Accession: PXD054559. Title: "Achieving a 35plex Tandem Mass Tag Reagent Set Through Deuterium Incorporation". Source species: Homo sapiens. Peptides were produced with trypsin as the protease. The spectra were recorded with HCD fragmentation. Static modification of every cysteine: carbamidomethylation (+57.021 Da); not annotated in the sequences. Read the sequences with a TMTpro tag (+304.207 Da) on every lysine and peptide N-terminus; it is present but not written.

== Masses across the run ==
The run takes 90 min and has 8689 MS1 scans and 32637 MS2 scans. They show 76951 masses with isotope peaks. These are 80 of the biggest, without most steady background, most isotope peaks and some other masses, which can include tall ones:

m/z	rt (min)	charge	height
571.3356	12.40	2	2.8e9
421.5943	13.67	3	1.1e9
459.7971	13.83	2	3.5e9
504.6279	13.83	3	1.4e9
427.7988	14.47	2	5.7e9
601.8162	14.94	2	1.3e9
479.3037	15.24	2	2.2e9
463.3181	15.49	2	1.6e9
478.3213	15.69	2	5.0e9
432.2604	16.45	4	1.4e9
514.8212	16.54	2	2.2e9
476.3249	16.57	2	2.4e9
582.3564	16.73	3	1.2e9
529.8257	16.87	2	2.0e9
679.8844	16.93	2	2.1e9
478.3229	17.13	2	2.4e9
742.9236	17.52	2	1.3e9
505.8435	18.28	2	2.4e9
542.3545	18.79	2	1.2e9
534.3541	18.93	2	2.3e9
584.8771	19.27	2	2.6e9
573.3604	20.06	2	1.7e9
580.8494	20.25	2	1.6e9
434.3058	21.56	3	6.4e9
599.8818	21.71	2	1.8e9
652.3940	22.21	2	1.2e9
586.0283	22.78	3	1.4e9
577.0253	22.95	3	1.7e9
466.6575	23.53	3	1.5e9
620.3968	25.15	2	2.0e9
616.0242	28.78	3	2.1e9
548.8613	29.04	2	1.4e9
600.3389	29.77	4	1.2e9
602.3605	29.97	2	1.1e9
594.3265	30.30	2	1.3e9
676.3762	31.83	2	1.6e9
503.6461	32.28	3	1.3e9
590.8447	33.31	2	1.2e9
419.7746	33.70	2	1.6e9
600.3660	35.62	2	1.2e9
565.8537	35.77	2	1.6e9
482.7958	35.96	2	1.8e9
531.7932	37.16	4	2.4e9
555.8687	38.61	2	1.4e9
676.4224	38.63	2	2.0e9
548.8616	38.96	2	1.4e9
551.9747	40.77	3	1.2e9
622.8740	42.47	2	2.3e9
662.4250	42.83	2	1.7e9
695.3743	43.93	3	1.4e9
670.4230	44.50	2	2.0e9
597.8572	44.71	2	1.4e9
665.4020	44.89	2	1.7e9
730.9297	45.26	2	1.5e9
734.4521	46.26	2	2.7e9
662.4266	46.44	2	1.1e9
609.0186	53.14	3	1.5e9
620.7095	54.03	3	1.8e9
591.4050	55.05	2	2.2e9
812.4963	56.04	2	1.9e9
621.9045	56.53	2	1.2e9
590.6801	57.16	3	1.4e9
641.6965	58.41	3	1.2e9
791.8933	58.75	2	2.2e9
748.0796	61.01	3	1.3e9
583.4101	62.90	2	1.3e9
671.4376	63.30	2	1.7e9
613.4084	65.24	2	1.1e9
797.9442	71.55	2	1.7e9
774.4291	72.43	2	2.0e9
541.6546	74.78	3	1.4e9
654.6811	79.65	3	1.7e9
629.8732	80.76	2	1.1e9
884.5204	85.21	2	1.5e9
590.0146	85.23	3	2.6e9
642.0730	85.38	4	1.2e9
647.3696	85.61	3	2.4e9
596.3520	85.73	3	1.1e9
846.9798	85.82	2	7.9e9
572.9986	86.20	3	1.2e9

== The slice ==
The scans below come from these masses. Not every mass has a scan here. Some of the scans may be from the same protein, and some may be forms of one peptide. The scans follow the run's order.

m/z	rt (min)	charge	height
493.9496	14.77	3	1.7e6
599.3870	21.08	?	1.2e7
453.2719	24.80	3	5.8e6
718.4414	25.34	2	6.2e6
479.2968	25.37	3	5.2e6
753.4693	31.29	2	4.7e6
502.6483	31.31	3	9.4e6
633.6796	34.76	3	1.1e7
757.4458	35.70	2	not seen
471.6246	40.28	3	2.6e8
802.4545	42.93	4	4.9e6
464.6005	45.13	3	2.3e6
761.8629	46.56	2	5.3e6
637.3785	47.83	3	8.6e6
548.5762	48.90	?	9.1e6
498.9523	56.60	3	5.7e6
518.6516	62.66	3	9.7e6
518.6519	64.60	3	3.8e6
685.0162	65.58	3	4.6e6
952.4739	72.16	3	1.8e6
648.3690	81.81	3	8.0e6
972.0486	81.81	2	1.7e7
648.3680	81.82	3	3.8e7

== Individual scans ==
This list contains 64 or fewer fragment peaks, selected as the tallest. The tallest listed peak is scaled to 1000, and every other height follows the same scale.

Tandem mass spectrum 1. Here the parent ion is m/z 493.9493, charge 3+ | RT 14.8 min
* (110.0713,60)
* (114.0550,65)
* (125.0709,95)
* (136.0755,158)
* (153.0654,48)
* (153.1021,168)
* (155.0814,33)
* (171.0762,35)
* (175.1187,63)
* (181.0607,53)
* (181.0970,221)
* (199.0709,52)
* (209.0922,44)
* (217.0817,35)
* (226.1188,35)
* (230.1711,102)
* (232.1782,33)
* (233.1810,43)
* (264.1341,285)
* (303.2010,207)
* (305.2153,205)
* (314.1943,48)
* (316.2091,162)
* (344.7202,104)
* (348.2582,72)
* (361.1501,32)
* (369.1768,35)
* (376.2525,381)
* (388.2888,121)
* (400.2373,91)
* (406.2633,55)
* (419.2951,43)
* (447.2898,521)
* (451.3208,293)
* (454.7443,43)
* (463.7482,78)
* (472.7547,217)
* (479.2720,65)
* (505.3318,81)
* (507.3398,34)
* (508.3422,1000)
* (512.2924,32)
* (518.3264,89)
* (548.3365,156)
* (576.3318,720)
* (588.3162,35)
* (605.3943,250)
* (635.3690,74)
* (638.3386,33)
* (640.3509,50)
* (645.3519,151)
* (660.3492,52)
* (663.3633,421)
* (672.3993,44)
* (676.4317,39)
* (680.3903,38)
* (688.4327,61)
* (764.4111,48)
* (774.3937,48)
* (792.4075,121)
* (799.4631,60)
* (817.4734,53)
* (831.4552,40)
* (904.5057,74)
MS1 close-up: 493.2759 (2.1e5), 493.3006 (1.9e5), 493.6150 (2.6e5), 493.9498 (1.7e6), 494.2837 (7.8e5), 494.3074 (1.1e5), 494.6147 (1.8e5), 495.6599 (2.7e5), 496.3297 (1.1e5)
Ions assigned: 451.3208 y1 +K | 508.3422 y2 +G | 605.3943 y3 +P | 303.2010 y3²⁺ | 688.4327 y4 +T(-18.01) | 344.7202 y4²⁺ | 817.4734 y5 +E | 904.5057 y6 +S | 376.2525 b1 +A | 447.2898 b2 +A | 576.3318 b3 +E | 663.3633 b4 +S | 792.4075 b5 +E | 799.4631 y5-H2O | 400.2373 y5-H2O²⁺ | 645.3519 b4-H2O | 774.3937 b5-H2O | 348.2582 a1 | 419.2951 a2 | 548.3365 a3 | 635.3690 a4 | 764.4111 a5 | 153.1021 internal T(-18.01)P-CO | 155.0814 internal PG | 181.0970 internal T(-18.01)P | 199.0709 internal ES-H2O | 217.0817 internal ES | 305.2153 intact tag
Matches:
1) AAESET(-18.01)PGK (0.90)

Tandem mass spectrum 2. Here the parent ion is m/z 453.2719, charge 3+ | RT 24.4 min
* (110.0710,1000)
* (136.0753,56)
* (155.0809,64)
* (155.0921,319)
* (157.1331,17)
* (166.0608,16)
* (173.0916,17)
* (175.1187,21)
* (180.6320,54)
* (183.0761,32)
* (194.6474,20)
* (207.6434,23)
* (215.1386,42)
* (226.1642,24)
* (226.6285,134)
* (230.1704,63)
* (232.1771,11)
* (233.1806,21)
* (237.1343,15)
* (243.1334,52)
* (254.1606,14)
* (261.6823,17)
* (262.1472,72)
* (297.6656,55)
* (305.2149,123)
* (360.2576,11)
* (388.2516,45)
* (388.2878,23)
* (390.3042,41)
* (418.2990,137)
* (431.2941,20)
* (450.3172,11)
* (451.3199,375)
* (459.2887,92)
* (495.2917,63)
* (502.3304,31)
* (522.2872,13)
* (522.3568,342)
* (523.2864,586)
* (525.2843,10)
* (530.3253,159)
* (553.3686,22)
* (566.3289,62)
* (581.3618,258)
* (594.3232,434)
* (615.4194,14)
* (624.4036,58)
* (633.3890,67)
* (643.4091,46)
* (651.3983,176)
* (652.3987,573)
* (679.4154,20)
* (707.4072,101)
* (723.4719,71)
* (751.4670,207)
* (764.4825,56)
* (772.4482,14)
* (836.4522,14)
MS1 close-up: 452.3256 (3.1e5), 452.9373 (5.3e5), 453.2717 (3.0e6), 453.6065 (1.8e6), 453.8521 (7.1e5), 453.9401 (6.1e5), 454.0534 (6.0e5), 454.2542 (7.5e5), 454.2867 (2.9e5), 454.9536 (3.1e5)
Ions assigned: 451.3199 y1 +K | 226.1642 y1²⁺ | 522.3568 y2 +A | 261.6823 y2²⁺ | 651.3983 y3 +E | 764.4825 y4 +L | 523.2864 b2 +M(+15.99)A | 594.3232 b3 +A | 707.4072 b4 +L | 836.4522 b5 +E | 633.3890 y3-H2O | 459.2887 b2-CH4SO | 530.3253 b3-CH4SO | 643.4091 b4-CH4SO | 772.4482 b5-CH4SO | 495.2917 a2 | 566.3289 a3 | 679.4154 a4 | 305.2149 intact tag
Matches:
1) M(+15.99)AALEAK (0.99)

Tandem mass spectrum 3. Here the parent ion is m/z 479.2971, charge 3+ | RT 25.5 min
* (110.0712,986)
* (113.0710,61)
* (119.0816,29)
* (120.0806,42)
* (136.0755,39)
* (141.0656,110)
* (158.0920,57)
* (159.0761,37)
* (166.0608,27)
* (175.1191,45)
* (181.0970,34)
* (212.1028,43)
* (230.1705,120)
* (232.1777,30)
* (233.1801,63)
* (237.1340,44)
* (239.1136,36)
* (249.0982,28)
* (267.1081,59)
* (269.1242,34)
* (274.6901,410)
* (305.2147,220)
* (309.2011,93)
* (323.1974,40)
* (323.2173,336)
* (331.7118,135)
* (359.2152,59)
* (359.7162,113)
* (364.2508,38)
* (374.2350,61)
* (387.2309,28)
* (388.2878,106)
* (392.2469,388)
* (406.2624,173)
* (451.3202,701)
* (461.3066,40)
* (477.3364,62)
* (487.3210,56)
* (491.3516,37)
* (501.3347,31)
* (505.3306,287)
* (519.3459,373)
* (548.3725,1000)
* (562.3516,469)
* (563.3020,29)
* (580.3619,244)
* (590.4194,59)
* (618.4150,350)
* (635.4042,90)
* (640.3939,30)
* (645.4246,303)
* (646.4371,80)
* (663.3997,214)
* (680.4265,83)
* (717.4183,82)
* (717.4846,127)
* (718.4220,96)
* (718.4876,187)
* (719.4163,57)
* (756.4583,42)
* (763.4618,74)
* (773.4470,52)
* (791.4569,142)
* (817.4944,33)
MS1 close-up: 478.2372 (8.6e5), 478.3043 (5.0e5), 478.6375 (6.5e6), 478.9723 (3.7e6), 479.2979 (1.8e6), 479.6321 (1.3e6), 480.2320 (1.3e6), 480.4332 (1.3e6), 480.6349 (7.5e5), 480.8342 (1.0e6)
Ions assigned: 451.3202 y1 +K | 548.3725 y2 +P | 274.6901 y2²⁺ | 645.4246 y3 +P | 323.2173 y3²⁺ | 392.2469 b1 +S | 505.3306 b2 +L | 562.3516 b3 +G | 663.3997 b4 +T | 791.4569 b5 +Q | 756.4583 y4-NH3 | 487.3210 b2-H2O | 773.4470 b5-H2O | 364.2508 a1 | 477.3364 a2 | 635.4042 a4 | 763.4618 a5 | 141.0656 internal GT-H2O | 159.0761 internal GT | 305.2147 intact tag
Matches:
1) SLGTQPPK (0.99)

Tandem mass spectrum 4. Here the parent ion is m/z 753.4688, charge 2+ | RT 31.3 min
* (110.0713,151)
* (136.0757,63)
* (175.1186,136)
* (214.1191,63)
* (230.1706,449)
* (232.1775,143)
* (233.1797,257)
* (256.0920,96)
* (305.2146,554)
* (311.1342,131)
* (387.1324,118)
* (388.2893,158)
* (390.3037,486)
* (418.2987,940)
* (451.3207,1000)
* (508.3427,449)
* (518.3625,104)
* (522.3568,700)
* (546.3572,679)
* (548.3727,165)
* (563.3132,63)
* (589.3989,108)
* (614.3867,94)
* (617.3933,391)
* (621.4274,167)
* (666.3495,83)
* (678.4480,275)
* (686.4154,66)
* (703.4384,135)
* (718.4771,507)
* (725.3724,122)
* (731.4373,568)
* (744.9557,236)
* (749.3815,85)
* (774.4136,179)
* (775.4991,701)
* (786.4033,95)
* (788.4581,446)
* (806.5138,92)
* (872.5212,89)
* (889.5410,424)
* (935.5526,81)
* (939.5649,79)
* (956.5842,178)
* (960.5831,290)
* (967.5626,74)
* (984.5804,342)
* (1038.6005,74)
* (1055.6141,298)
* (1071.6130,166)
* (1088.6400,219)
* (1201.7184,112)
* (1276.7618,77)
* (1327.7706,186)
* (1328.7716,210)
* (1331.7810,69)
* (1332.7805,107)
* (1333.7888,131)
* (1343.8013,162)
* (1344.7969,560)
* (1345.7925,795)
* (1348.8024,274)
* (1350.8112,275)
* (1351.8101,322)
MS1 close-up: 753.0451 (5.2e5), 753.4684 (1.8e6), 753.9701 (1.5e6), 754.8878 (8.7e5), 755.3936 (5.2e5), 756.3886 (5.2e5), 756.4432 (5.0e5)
Ions assigned: 451.3207 y1 +K | 522.3568 y2 +A | 621.4274 y3 +V | 718.4771 y4 +P | 775.4991 y5 +G | 889.5410 y6 +N | 960.5831 y7 +A | 1088.6400 y8 +Q | 418.2987 b1 +L | 546.3572 b2 +Q | 617.3933 b3 +A | 731.4373 b4 +N | 788.4581 b5 +G | 984.5804 b7 +PV | 1055.6141 b8 +A | 872.5212 y6-NH3 | 1071.6130 y8-NH3 | 967.5626 b7-NH3 | 390.3037 a1 | 518.3625 a2 | 589.3989 a3 | 703.4384 a4 | 956.5842 a7 | 744.9557 precursor-NH3²⁺ | 305.2146 intact tag
Matches:
1) LQANGPVAK (0.99)

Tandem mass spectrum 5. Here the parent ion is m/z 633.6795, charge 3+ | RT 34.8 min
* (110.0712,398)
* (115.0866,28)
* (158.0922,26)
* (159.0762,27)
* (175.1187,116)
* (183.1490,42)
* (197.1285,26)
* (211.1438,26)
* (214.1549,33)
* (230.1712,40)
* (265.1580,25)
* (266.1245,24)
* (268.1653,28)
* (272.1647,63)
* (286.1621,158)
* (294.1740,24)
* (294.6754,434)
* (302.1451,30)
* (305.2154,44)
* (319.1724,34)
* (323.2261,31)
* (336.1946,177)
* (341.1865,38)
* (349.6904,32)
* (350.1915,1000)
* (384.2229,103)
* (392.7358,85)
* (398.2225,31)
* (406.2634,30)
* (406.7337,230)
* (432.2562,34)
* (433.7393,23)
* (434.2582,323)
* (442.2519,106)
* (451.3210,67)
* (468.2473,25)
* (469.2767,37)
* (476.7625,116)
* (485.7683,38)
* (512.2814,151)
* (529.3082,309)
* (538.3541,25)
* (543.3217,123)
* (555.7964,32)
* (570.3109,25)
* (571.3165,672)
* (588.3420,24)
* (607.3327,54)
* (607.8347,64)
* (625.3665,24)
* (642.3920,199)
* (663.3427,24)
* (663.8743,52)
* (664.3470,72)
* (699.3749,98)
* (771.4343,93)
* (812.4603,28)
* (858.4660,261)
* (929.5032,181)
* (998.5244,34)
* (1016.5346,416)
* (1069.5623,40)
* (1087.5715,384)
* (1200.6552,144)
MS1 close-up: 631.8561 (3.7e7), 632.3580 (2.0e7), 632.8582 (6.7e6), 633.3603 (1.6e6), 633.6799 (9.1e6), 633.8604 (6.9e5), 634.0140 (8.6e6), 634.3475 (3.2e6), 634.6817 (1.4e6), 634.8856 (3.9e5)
Ions assigned: 175.1187 y1 +R | 319.1724 y3 +GS | 432.2562 y4 +L | 529.3082 y5 +P | 265.1580 y5²⁺ | 642.3920 y6 +L | 771.4343 y7 +E | 858.4660 y8 +S | 929.5032 y9 +A | 1016.5346 y10 +S | 1087.5715 y11 +A | 1200.6552 y12 +L | 434.2582 b1 +E | 571.3165 b2 +H | 286.1621 b2²⁺ | 699.3749 b3 +Q | 350.1915 b3²⁺ | 812.4603 b4 +L | 406.7337 b4²⁺ | 442.2519 b5²⁺ +A | 485.7683 b6²⁺ +S | 158.0922 y1-NH3 | 302.1451 y3-NH3 | 512.2814 y5-NH3 | 625.3665 y6-NH3 | 998.5244 y10-H2O | 1069.5623 y11-H2O | 341.1865 b3-H2O²⁺ | 398.2225 b4-NH3²⁺ | 433.7393 b5-NH3²⁺ | 476.7625 b6-H2O²⁺ | 555.7964 b8-H2O²⁺ | 406.2634 a1 | 543.3217 a2 | 159.0762 internal AS | 183.1490 internal LP-CO | 211.1438 internal LP | 266.1245 internal HQ | 268.1653 internal PLG | 110.0712 imm. H | 305.2154 intact tag
Matches:
1) EHQLASASELPLGSR (0.99)

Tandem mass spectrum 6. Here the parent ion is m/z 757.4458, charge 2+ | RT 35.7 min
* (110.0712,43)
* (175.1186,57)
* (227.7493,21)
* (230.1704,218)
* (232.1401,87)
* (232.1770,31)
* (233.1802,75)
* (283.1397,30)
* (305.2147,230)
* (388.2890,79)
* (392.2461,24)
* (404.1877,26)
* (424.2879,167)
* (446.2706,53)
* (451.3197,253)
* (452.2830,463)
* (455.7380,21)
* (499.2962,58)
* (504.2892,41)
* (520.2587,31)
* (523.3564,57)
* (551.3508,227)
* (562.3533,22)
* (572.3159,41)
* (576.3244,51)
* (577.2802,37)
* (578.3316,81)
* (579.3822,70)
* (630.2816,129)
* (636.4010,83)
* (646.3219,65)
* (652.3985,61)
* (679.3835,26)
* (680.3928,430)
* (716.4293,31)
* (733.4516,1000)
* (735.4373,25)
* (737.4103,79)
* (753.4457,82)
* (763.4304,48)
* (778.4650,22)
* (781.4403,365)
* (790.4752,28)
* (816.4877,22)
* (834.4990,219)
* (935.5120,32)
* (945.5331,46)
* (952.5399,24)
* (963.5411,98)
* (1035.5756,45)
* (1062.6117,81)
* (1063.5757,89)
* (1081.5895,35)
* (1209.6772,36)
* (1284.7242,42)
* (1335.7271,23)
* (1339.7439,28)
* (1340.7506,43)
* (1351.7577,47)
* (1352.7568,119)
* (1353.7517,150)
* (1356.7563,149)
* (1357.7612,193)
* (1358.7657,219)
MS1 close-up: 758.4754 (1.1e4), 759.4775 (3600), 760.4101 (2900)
Ions assigned: 451.3197 y1 +K | 579.3822 y2 +Q | 636.4010 y3 +G | 733.4516 y4 +P | 834.4990 y5 +T | 963.5411 y6 +E | 1062.6117 y7 +V | 452.2830 b1 +F | 551.3508 b2 +V | 680.3928 b3 +E | 781.4403 b4 +T | 935.5120 b6 +PG | 1063.5757 b7 +Q | 562.3533 y2-NH3 | 716.4293 y4-NH3 | 816.4877 y5-H2O | 945.5331 y6-H2O | 763.4304 b4-H2O | 424.2879 a1 | 523.3564 a2 | 652.3985 a3 | 753.4457 a4 | 1035.5756 a7 | 283.1397 internal PGQ | 305.2147 intact tag
Matches:
1) FVETPGQK (0.99)

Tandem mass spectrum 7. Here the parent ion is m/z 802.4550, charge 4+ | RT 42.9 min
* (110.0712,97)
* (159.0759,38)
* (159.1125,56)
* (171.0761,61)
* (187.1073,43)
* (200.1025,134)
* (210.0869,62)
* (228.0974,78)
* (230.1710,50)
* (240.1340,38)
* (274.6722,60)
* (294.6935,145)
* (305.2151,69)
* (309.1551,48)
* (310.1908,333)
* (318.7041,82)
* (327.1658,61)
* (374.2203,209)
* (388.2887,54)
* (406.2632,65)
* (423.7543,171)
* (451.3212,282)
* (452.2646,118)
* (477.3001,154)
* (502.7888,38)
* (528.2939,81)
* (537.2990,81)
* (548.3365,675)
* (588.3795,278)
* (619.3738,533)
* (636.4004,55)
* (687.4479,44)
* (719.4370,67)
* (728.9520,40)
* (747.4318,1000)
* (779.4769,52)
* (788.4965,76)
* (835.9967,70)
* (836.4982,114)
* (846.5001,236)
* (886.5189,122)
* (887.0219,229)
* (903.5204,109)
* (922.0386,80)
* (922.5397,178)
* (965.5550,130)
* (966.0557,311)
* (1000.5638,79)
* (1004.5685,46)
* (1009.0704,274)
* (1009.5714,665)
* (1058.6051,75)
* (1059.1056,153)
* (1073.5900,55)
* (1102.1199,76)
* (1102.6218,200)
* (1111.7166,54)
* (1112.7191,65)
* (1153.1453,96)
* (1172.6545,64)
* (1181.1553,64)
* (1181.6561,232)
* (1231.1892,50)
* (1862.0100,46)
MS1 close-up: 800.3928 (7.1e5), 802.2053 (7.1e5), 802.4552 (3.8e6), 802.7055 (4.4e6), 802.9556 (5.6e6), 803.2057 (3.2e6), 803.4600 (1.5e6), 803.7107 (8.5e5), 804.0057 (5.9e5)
Ions assigned: 451.3212 y1 +K | 588.3795 y2 +H | 294.6935 y2²⁺ | 687.4479 y3 +V | 788.4965 y4 +T | 1111.7166 y7 +PII | 835.9967 y12²⁺ | 886.5189 y13²⁺ +T | 922.0386 y14²⁺ +A | 965.5550 y15²⁺ +S | 1009.0704 y16²⁺ +S | 1058.6051 y17²⁺ +V | 1102.1199 y18²⁺ +S | 1181.1553 y20²⁺ +GT | 406.2632 b1 +T | 477.3001 b2 +A | 548.3365 b3 +A | 619.3738 b4 +A | 747.4318 b5 +Q | 846.5001 b6 +V | 903.5204 b7 +G | 1004.5685 b8 +T | 1000.5638 y16-NH3²⁺ | 1073.5900 b9-H2O | 1172.6545 b10-H2O | 719.4370 a5 | 159.0759 internal GT | 159.1125 internal SV-CO | 187.1073 internal SV | 200.1025 internal AQ | 110.0712 imm. H | 305.2151 intact tag | 836.4982 y12²⁺+i | 887.0219 y13²⁺+i | 1059.1056 y17²⁺+i | 1112.7191 y7+i
Matches:
1) TAAAQVGTSVSSATNTSTRPIITVHK (0.99)

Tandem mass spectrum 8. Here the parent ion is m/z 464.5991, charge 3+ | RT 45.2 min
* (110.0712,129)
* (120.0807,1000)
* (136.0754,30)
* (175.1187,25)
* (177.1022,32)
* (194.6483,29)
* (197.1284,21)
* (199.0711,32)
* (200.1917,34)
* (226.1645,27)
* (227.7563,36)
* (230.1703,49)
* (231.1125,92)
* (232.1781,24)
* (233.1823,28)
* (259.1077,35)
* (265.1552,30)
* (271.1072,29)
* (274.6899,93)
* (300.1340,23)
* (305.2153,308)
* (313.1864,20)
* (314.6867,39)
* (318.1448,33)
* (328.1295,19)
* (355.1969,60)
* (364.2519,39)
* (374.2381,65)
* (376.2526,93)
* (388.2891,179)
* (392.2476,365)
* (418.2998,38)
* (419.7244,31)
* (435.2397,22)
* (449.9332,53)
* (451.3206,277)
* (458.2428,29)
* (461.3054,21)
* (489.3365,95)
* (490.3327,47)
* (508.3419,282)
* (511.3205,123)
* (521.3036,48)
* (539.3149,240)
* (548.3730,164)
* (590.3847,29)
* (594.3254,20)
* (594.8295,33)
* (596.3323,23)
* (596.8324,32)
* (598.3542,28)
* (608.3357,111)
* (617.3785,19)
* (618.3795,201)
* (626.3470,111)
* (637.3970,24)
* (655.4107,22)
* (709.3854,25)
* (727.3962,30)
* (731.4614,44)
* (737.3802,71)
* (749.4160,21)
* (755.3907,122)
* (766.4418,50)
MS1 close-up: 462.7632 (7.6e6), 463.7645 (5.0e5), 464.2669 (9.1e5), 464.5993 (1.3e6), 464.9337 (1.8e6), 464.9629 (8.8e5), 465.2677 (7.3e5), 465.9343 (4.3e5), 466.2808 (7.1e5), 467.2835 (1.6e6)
Ions assigned: 451.3206 y1 +K | 226.1645 y1²⁺ | 508.3419 y2 +G | 655.4107 y3 +F | 766.4418 y4 +E(-18.01) | 392.2476 b1 +S | 539.3149 b2 +F | 626.3470 b3 +S | 737.3802 b4 +E(-18.01) | 490.3327 y2-H2O | 637.3970 y3-H2O | 749.4160 y4-NH3 | 521.3036 b2-H2O | 608.3357 b3-H2O | 364.2519 a1 | 511.3205 a2 | 598.3542 a3 | 709.3854 a4 | 199.0711 internal SE(-18.01) | 231.1125 internal E(-18.01)F-CO | 259.1077 internal E(-18.01)F | 120.0807 imm. F | 305.2153 intact tag
Matches:
1) SFSE(-18.01)FGK (0.80)

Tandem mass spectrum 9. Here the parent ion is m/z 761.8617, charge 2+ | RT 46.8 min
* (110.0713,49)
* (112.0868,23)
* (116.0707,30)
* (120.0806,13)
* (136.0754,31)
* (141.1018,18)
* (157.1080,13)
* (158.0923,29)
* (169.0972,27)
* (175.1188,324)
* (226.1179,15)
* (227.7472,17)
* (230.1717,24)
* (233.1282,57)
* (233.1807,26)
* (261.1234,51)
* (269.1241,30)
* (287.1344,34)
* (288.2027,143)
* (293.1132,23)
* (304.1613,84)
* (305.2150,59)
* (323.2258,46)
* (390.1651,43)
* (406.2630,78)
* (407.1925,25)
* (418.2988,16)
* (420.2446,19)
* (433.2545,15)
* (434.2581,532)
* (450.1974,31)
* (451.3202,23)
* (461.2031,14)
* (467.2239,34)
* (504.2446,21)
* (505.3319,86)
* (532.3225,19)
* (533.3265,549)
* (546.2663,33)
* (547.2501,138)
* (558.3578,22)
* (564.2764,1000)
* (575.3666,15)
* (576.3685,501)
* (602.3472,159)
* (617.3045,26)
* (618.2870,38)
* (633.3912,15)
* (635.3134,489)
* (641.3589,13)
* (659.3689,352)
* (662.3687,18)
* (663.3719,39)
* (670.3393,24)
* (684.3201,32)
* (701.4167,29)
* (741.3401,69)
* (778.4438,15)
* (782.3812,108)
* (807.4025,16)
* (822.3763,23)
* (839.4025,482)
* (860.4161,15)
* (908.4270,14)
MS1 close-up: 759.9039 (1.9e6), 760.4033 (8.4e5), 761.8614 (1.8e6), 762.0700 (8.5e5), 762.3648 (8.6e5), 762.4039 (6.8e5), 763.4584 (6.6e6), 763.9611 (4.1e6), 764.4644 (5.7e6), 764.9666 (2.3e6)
Ions assigned: none made
Matches: no reliable match

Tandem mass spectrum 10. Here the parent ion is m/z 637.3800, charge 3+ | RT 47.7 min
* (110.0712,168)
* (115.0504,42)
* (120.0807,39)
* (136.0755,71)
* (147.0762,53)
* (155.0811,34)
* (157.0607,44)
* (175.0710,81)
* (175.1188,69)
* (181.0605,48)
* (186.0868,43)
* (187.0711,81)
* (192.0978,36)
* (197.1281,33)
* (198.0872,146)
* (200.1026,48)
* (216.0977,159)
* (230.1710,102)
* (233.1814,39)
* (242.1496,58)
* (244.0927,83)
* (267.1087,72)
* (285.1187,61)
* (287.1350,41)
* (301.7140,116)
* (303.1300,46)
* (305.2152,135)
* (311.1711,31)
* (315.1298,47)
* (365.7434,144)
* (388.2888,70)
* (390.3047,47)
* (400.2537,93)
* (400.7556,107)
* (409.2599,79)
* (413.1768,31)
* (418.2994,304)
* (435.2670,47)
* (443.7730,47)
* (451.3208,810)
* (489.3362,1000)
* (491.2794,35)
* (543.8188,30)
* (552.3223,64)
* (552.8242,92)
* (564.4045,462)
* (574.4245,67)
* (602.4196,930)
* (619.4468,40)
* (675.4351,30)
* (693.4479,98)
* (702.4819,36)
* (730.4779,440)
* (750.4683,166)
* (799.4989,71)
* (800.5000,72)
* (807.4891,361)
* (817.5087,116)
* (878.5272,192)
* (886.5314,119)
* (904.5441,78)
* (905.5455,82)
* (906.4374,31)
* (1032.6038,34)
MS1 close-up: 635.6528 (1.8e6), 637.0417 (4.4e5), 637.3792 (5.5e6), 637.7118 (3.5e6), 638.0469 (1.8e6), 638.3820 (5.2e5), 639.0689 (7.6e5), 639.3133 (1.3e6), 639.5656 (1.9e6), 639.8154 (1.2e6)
Ions assigned: 451.3208 y1 +K | 564.4045 y2 +L | 693.4479 y3 +E | 750.4683 y4 +G | 807.4891 y5 +G | 878.5272 y6 +A | 418.2994 b1 +L | 489.3362 b2 +A | 602.4196 b3 +I | 730.4779 b4 +Q | 817.5087 b5 +S | 904.5441 b6 +S | 1032.6038 b7 +Q | 675.4351 y3-H2O | 799.4989 b5-H2O | 886.5314 b6-H2O | 390.3047 a1 | 574.4245 a3 | 702.4819 a4 | 115.0504 internal GG | 147.0762 internal SS-CO | 157.0607 internal SS-H2O | 175.0710 internal SS | 186.0868 internal AGG | 187.0711 internal GE | 198.0872 internal QS-H2O | 200.1026 internal QA | 216.0977 internal QS | 242.1496 internal IQ | 244.0927 internal GGE | 285.1187 internal QSS-H2O | 287.1350 internal SQA | 303.1300 internal QSS | 315.1298 internal AGGE | 305.2152 intact tag | 800.5000 b5-H2O+i | 905.5455 b6+i
Matches:
1) LAIQSSQAGGELK (0.99)

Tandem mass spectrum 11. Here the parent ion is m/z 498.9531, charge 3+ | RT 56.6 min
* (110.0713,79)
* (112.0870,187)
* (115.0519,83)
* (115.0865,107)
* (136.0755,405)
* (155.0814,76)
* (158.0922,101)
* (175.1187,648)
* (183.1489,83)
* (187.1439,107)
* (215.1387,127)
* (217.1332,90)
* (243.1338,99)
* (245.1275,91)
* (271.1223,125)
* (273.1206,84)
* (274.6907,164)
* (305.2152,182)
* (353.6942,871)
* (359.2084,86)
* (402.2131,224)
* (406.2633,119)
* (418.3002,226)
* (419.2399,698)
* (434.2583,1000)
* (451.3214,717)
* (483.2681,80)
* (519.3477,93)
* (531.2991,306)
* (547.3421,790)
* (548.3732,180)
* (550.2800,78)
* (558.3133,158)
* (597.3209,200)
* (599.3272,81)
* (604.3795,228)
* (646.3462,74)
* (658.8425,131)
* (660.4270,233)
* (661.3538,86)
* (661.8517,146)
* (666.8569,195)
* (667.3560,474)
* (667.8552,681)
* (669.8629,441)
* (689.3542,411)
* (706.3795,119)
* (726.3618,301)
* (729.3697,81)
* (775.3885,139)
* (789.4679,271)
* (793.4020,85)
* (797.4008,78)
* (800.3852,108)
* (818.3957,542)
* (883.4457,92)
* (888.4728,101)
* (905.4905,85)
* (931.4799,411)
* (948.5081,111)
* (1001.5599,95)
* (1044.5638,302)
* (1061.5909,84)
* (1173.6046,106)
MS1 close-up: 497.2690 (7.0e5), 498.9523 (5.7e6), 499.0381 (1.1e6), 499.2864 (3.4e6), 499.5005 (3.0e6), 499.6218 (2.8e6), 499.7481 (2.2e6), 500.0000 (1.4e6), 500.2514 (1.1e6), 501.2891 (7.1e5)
Ions assigned: 175.1187 y1 +R | 419.2399 y3 +PF | 706.3795 y5 +MR | 353.6942 y5²⁺ | 948.5081 y7 +LE | 1061.5909 y8 +L | 531.2991 y8²⁺ | 434.2583 b1 +E | 547.3421 b2 +L | 660.4270 b3 +L | 789.4679 b4 +E | 158.0922 y1-NH3 | 402.2131 y3-NH3 | 558.3133 y4-NH3 | 689.3542 y5-NH3 | 818.3957 y6-NH3 | 931.4799 y7-NH3 | 1044.5638 y8-NH3 | 406.2633 a1 | 519.3477 a2 | 215.1387 internal LE-CO | 217.1332 internal PF-CO | 243.1338 internal LE | 245.1275 internal PF | 112.0870 imm. R-NH3 | 305.2152 intact tag
Matches:
1) ELLEMRPFR (0.99)

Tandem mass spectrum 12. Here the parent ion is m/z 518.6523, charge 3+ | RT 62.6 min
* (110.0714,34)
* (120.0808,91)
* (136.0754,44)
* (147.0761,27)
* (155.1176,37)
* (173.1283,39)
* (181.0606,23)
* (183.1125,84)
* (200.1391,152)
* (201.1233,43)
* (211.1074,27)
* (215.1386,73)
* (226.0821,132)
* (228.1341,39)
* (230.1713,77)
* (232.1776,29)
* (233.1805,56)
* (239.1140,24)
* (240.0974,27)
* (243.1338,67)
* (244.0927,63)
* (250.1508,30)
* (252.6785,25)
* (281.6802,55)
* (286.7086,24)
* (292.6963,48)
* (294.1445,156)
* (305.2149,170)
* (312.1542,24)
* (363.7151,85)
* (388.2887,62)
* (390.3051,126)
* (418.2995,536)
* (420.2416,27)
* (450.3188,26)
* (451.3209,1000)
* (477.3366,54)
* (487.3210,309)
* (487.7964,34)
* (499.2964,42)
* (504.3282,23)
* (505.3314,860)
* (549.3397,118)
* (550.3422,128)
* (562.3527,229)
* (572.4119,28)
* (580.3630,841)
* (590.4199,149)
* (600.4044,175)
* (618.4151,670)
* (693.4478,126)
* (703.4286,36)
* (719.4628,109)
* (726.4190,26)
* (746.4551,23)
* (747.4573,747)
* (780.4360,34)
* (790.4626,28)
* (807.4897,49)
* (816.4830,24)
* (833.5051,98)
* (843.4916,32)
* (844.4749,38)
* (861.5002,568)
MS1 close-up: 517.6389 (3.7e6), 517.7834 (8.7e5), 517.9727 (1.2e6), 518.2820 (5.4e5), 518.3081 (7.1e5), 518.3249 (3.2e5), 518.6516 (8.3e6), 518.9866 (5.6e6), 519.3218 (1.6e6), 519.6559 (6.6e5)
Ions assigned: 451.3209 y1 +K | 580.3630 y2 +E | 693.4478 y3 +L | 807.4897 y4 +N | 418.2995 b1 +L | 505.3314 b2 +S | 618.4151 b3 +L | 747.4573 b4 +E | 861.5002 b5 +N | 562.3527 y2-H2O | 281.6802 y2-H2O²⁺ | 790.4626 y4-NH3 | 487.3210 b2-H2O | 600.4044 b3-H2O | 843.4916 b5-H2O | 844.4749 b5-NH3 | 390.3051 a1 | 477.3366 a2 | 590.4199 a3 | 719.4628 a4 | 833.5051 a5 | 173.1283 internal SL-CO | 183.1125 internal SL-H2O | 200.1391 internal NL-CO | 201.1233 internal SL | 215.1386 internal LE-CO | 226.0821 internal EN-H2O | 228.1341 internal NL | 243.1338 internal LE | 244.0927 internal EN | 305.2149 intact tag
Matches:
1) LSLENLEK (0.99)

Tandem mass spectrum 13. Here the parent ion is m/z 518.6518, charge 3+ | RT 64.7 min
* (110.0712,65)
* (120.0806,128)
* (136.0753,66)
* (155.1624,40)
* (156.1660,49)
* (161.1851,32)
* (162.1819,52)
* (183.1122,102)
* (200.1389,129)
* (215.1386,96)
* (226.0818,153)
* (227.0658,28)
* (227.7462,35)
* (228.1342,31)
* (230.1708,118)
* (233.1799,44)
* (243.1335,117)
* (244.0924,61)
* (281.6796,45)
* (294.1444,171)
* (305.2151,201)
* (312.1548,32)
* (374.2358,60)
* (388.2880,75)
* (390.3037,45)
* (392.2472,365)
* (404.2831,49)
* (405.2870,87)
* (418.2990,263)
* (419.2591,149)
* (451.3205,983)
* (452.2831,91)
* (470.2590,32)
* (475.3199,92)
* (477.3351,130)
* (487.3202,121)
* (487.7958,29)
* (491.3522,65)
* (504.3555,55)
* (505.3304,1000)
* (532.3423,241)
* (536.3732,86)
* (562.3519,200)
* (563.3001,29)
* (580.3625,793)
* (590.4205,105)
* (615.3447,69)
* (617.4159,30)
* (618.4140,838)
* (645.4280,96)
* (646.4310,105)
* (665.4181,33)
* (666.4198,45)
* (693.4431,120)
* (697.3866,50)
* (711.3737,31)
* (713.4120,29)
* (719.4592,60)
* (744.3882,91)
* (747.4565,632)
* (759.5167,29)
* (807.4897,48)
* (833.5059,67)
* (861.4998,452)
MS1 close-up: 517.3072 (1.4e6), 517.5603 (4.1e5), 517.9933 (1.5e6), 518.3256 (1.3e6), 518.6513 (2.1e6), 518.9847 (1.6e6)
Same precursor as scan 12, but 2 min later. Recurring here: that scan's b2, b3, b4, b5, y1, y2, y3 and y4.
Ions assigned: 451.3205 y1 +K | 580.3625 y2 +E | 693.4431 y3 +L | 807.4897 y4 +N | 418.2990 b1 +L | 505.3304 b2 +S | 618.4140 b3 +L | 747.4565 b4 +E | 861.4998 b5 +N | 562.3519 y2-H2O | 281.6796 y2-H2O²⁺ | 487.3202 b2-H2O | 390.3037 a1 | 477.3351 a2 | 590.4205 a3 | 719.4592 a4 | 833.5059 a5 | 200.1389 internal NL-CO | 215.1386 internal LE-CO | 226.0818 internal EN-H2O | 228.1342 internal NL | 243.1335 internal LE | 244.0924 internal EN | 470.2590 internal LENL | 305.2151 intact tag
Matches:
1) LSLENLEK (0.99)

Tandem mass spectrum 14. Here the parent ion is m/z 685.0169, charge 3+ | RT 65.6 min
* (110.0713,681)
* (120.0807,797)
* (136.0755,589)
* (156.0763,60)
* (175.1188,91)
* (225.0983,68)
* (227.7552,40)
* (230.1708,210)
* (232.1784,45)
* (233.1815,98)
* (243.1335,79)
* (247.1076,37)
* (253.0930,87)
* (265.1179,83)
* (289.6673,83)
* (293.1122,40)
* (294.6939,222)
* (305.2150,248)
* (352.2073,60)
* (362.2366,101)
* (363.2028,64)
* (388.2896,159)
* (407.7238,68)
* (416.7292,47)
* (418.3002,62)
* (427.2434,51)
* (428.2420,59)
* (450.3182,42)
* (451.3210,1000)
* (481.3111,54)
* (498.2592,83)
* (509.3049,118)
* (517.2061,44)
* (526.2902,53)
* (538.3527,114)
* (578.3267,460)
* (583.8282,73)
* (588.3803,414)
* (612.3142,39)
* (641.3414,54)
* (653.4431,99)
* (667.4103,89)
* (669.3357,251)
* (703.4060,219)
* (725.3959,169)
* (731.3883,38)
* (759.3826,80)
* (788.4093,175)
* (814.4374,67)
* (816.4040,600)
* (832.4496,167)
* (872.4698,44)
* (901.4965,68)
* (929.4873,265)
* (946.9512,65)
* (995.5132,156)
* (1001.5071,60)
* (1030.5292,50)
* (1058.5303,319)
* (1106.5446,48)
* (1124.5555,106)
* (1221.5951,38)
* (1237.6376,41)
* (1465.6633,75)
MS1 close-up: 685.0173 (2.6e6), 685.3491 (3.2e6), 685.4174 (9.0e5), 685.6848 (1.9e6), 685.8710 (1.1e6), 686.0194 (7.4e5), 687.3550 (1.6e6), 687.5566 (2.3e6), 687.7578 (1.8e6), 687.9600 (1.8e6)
Ions assigned: 451.3210 y1 +K | 588.3803 y2 +H | 294.6939 y2²⁺ | 703.4060 y3 +D | 352.2073 y3²⁺ | 832.4496 y4 +E | 416.7292 y4²⁺ | 995.5132 y5 +Y | 498.2592 y5²⁺ | 1124.5555 y6 +E | 1237.6376 y7 +L | 362.2366 b1 +G | 509.3049 b2 +F | 669.3357 b3 +C | 816.4040 b4 +F | 929.4873 b5 +L | 1058.5303 b6 +E | 1221.5951 b7 +Y | 1465.6633 b9 +ED | 814.4374 y4-H2O | 407.7238 y4-H2O²⁺ | 1106.5446 y6-H2O | 481.3111 a2 | 641.3414 a3 | 788.4093 a4 | 901.4965 a5 | 225.0983 internal DH-CO | 243.1335 internal LE | 253.0930 internal DH | 265.1179 internal EY-CO | 293.1122 internal EY | 110.0713 imm. H | 120.0807 imm. F | 136.0755 imm. Y | 305.2150 intact tag
Matches:
1) GFCFLEYEDHK (0.99)

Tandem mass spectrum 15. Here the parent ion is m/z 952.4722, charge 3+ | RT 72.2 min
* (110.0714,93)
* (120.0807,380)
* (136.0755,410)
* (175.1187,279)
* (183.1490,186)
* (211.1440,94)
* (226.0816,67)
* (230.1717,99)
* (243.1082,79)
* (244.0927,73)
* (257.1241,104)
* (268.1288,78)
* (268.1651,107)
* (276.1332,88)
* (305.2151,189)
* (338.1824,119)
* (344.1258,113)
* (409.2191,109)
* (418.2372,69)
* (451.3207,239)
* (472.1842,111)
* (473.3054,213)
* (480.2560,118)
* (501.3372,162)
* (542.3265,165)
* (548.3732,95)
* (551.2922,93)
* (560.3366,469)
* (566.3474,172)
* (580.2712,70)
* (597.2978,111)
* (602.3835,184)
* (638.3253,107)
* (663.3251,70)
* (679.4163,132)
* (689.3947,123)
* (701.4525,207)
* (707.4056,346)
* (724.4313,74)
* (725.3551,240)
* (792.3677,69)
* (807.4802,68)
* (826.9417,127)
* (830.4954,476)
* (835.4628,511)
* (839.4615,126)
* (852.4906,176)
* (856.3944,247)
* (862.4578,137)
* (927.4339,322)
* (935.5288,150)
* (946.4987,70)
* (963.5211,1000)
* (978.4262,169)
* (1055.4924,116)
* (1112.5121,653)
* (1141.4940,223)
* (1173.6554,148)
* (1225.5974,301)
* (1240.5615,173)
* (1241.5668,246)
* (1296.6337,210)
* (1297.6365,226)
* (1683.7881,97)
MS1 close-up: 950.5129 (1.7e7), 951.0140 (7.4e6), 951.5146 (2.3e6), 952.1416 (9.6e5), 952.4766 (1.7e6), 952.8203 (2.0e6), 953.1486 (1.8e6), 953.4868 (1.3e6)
Ions assigned: none made
Matches: no peptide assigned

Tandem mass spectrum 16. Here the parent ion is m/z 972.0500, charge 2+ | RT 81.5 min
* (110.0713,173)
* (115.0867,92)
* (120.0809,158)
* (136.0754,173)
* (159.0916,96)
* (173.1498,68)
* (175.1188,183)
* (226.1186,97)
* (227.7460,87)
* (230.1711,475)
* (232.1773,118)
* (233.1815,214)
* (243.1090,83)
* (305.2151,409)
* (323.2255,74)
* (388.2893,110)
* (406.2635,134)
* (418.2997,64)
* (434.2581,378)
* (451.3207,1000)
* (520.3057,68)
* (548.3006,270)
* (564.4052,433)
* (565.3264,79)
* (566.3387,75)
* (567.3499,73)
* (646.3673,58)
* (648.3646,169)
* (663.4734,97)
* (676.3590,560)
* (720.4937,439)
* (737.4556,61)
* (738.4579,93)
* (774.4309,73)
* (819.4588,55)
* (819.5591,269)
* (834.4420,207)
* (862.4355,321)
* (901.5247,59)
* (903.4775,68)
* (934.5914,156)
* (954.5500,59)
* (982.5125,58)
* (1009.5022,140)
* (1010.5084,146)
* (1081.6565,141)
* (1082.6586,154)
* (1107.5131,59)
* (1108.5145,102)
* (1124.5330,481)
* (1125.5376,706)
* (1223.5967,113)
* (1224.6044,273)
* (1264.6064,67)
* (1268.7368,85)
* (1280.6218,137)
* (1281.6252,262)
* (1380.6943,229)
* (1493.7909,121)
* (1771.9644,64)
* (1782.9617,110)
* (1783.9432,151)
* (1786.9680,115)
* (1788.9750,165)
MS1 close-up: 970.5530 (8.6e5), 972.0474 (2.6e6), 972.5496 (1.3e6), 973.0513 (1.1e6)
Ions assigned: 451.3207 y1 +K | 564.4052 y2 +I | 663.4734 y3 +V | 720.4937 y4 +G | 819.5591 y5 +V | 934.5914 y6 +D | 1081.6565 y7 +F | 434.2581 b1 +E | 548.3006 b2 +N | 676.3590 b3 +Q | 862.4355 b4 +W | 1009.5022 b5 +F | 1124.5330 b6 +D | 1223.5967 b7 +V | 1280.6218 b8 +G | 1107.5131 b6-NH3 | 406.2635 a1 | 520.3057 a2 | 648.3646 a3 | 834.4420 a4 | 243.1090 internal NQ | 120.0809 imm. F | 159.0916 imm. W | 305.2151 intact tag | 1010.5084 b5+i | 1082.6586 y7+i
Matches:
1) ENQWFDVGVIK (0.99)

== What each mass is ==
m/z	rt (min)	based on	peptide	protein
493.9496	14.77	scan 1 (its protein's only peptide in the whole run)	AAESET(-18.01)PGK	RSL1D1 (rests on one peptide)
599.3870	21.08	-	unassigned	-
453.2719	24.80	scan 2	M(+15.99)AALEAK	SSB
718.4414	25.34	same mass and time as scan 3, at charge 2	SLGTQPPK	NOLC1
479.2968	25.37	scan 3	SLGTQPPK	NOLC1
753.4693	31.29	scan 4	LQANGPVAK	NOLC1
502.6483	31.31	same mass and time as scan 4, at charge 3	LQANGPVAK	NOLC1
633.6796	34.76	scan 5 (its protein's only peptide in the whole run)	EHQLASASELPLGSR	ZNRD2 (rests on one peptide)
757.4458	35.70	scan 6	FVETPGQK	SSB
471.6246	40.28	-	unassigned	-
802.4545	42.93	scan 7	TAAAQVGTSVSSATNTSTRPIITVHK	HCFC1
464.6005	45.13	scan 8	SFSE(-18.01)FGK (uncertain)	HNRNPR, if the peptide is right
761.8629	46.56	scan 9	unassigned	-
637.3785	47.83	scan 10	LAIQSSQAGGELK	HCFC1
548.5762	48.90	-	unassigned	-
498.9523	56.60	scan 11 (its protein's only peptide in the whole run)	ELLEMRPFR	ACTR5 (rests on one peptide)
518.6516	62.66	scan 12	LSLENLEK	INPP5F
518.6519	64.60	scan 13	LSLENLEK	INPP5F
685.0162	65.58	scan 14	GFCFLEYEDHK	HNRNPR (or a close relative)
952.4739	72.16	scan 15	unassigned	-
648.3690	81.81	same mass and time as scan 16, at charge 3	ENQWFDVGVIK	HCFC1
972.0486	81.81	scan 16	ENQWFDVGVIK	HCFC1
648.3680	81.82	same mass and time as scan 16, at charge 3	ENQWFDVGVIK	HCFC1

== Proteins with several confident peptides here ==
- Scans 2 and 6: 2 peptides of Lupus La protein (SSB, P05455). These scans cover residues 10-16 and 167-174 of its 408 residues.
- Scans 3 and 4: 2 peptides of Nucleolar and coiled-body phosphoprotein 1 (NOLC1, Q14978). These scans cover residues 68-76 and 303-310 of its 699 residues.
- Scans 7, 10 and 16: 3 peptides of Host cell factor 1 (HCFC1, P51610). These scans cover residues 612-637, 1809-1819 and 1927-1939 of its 2035 residues.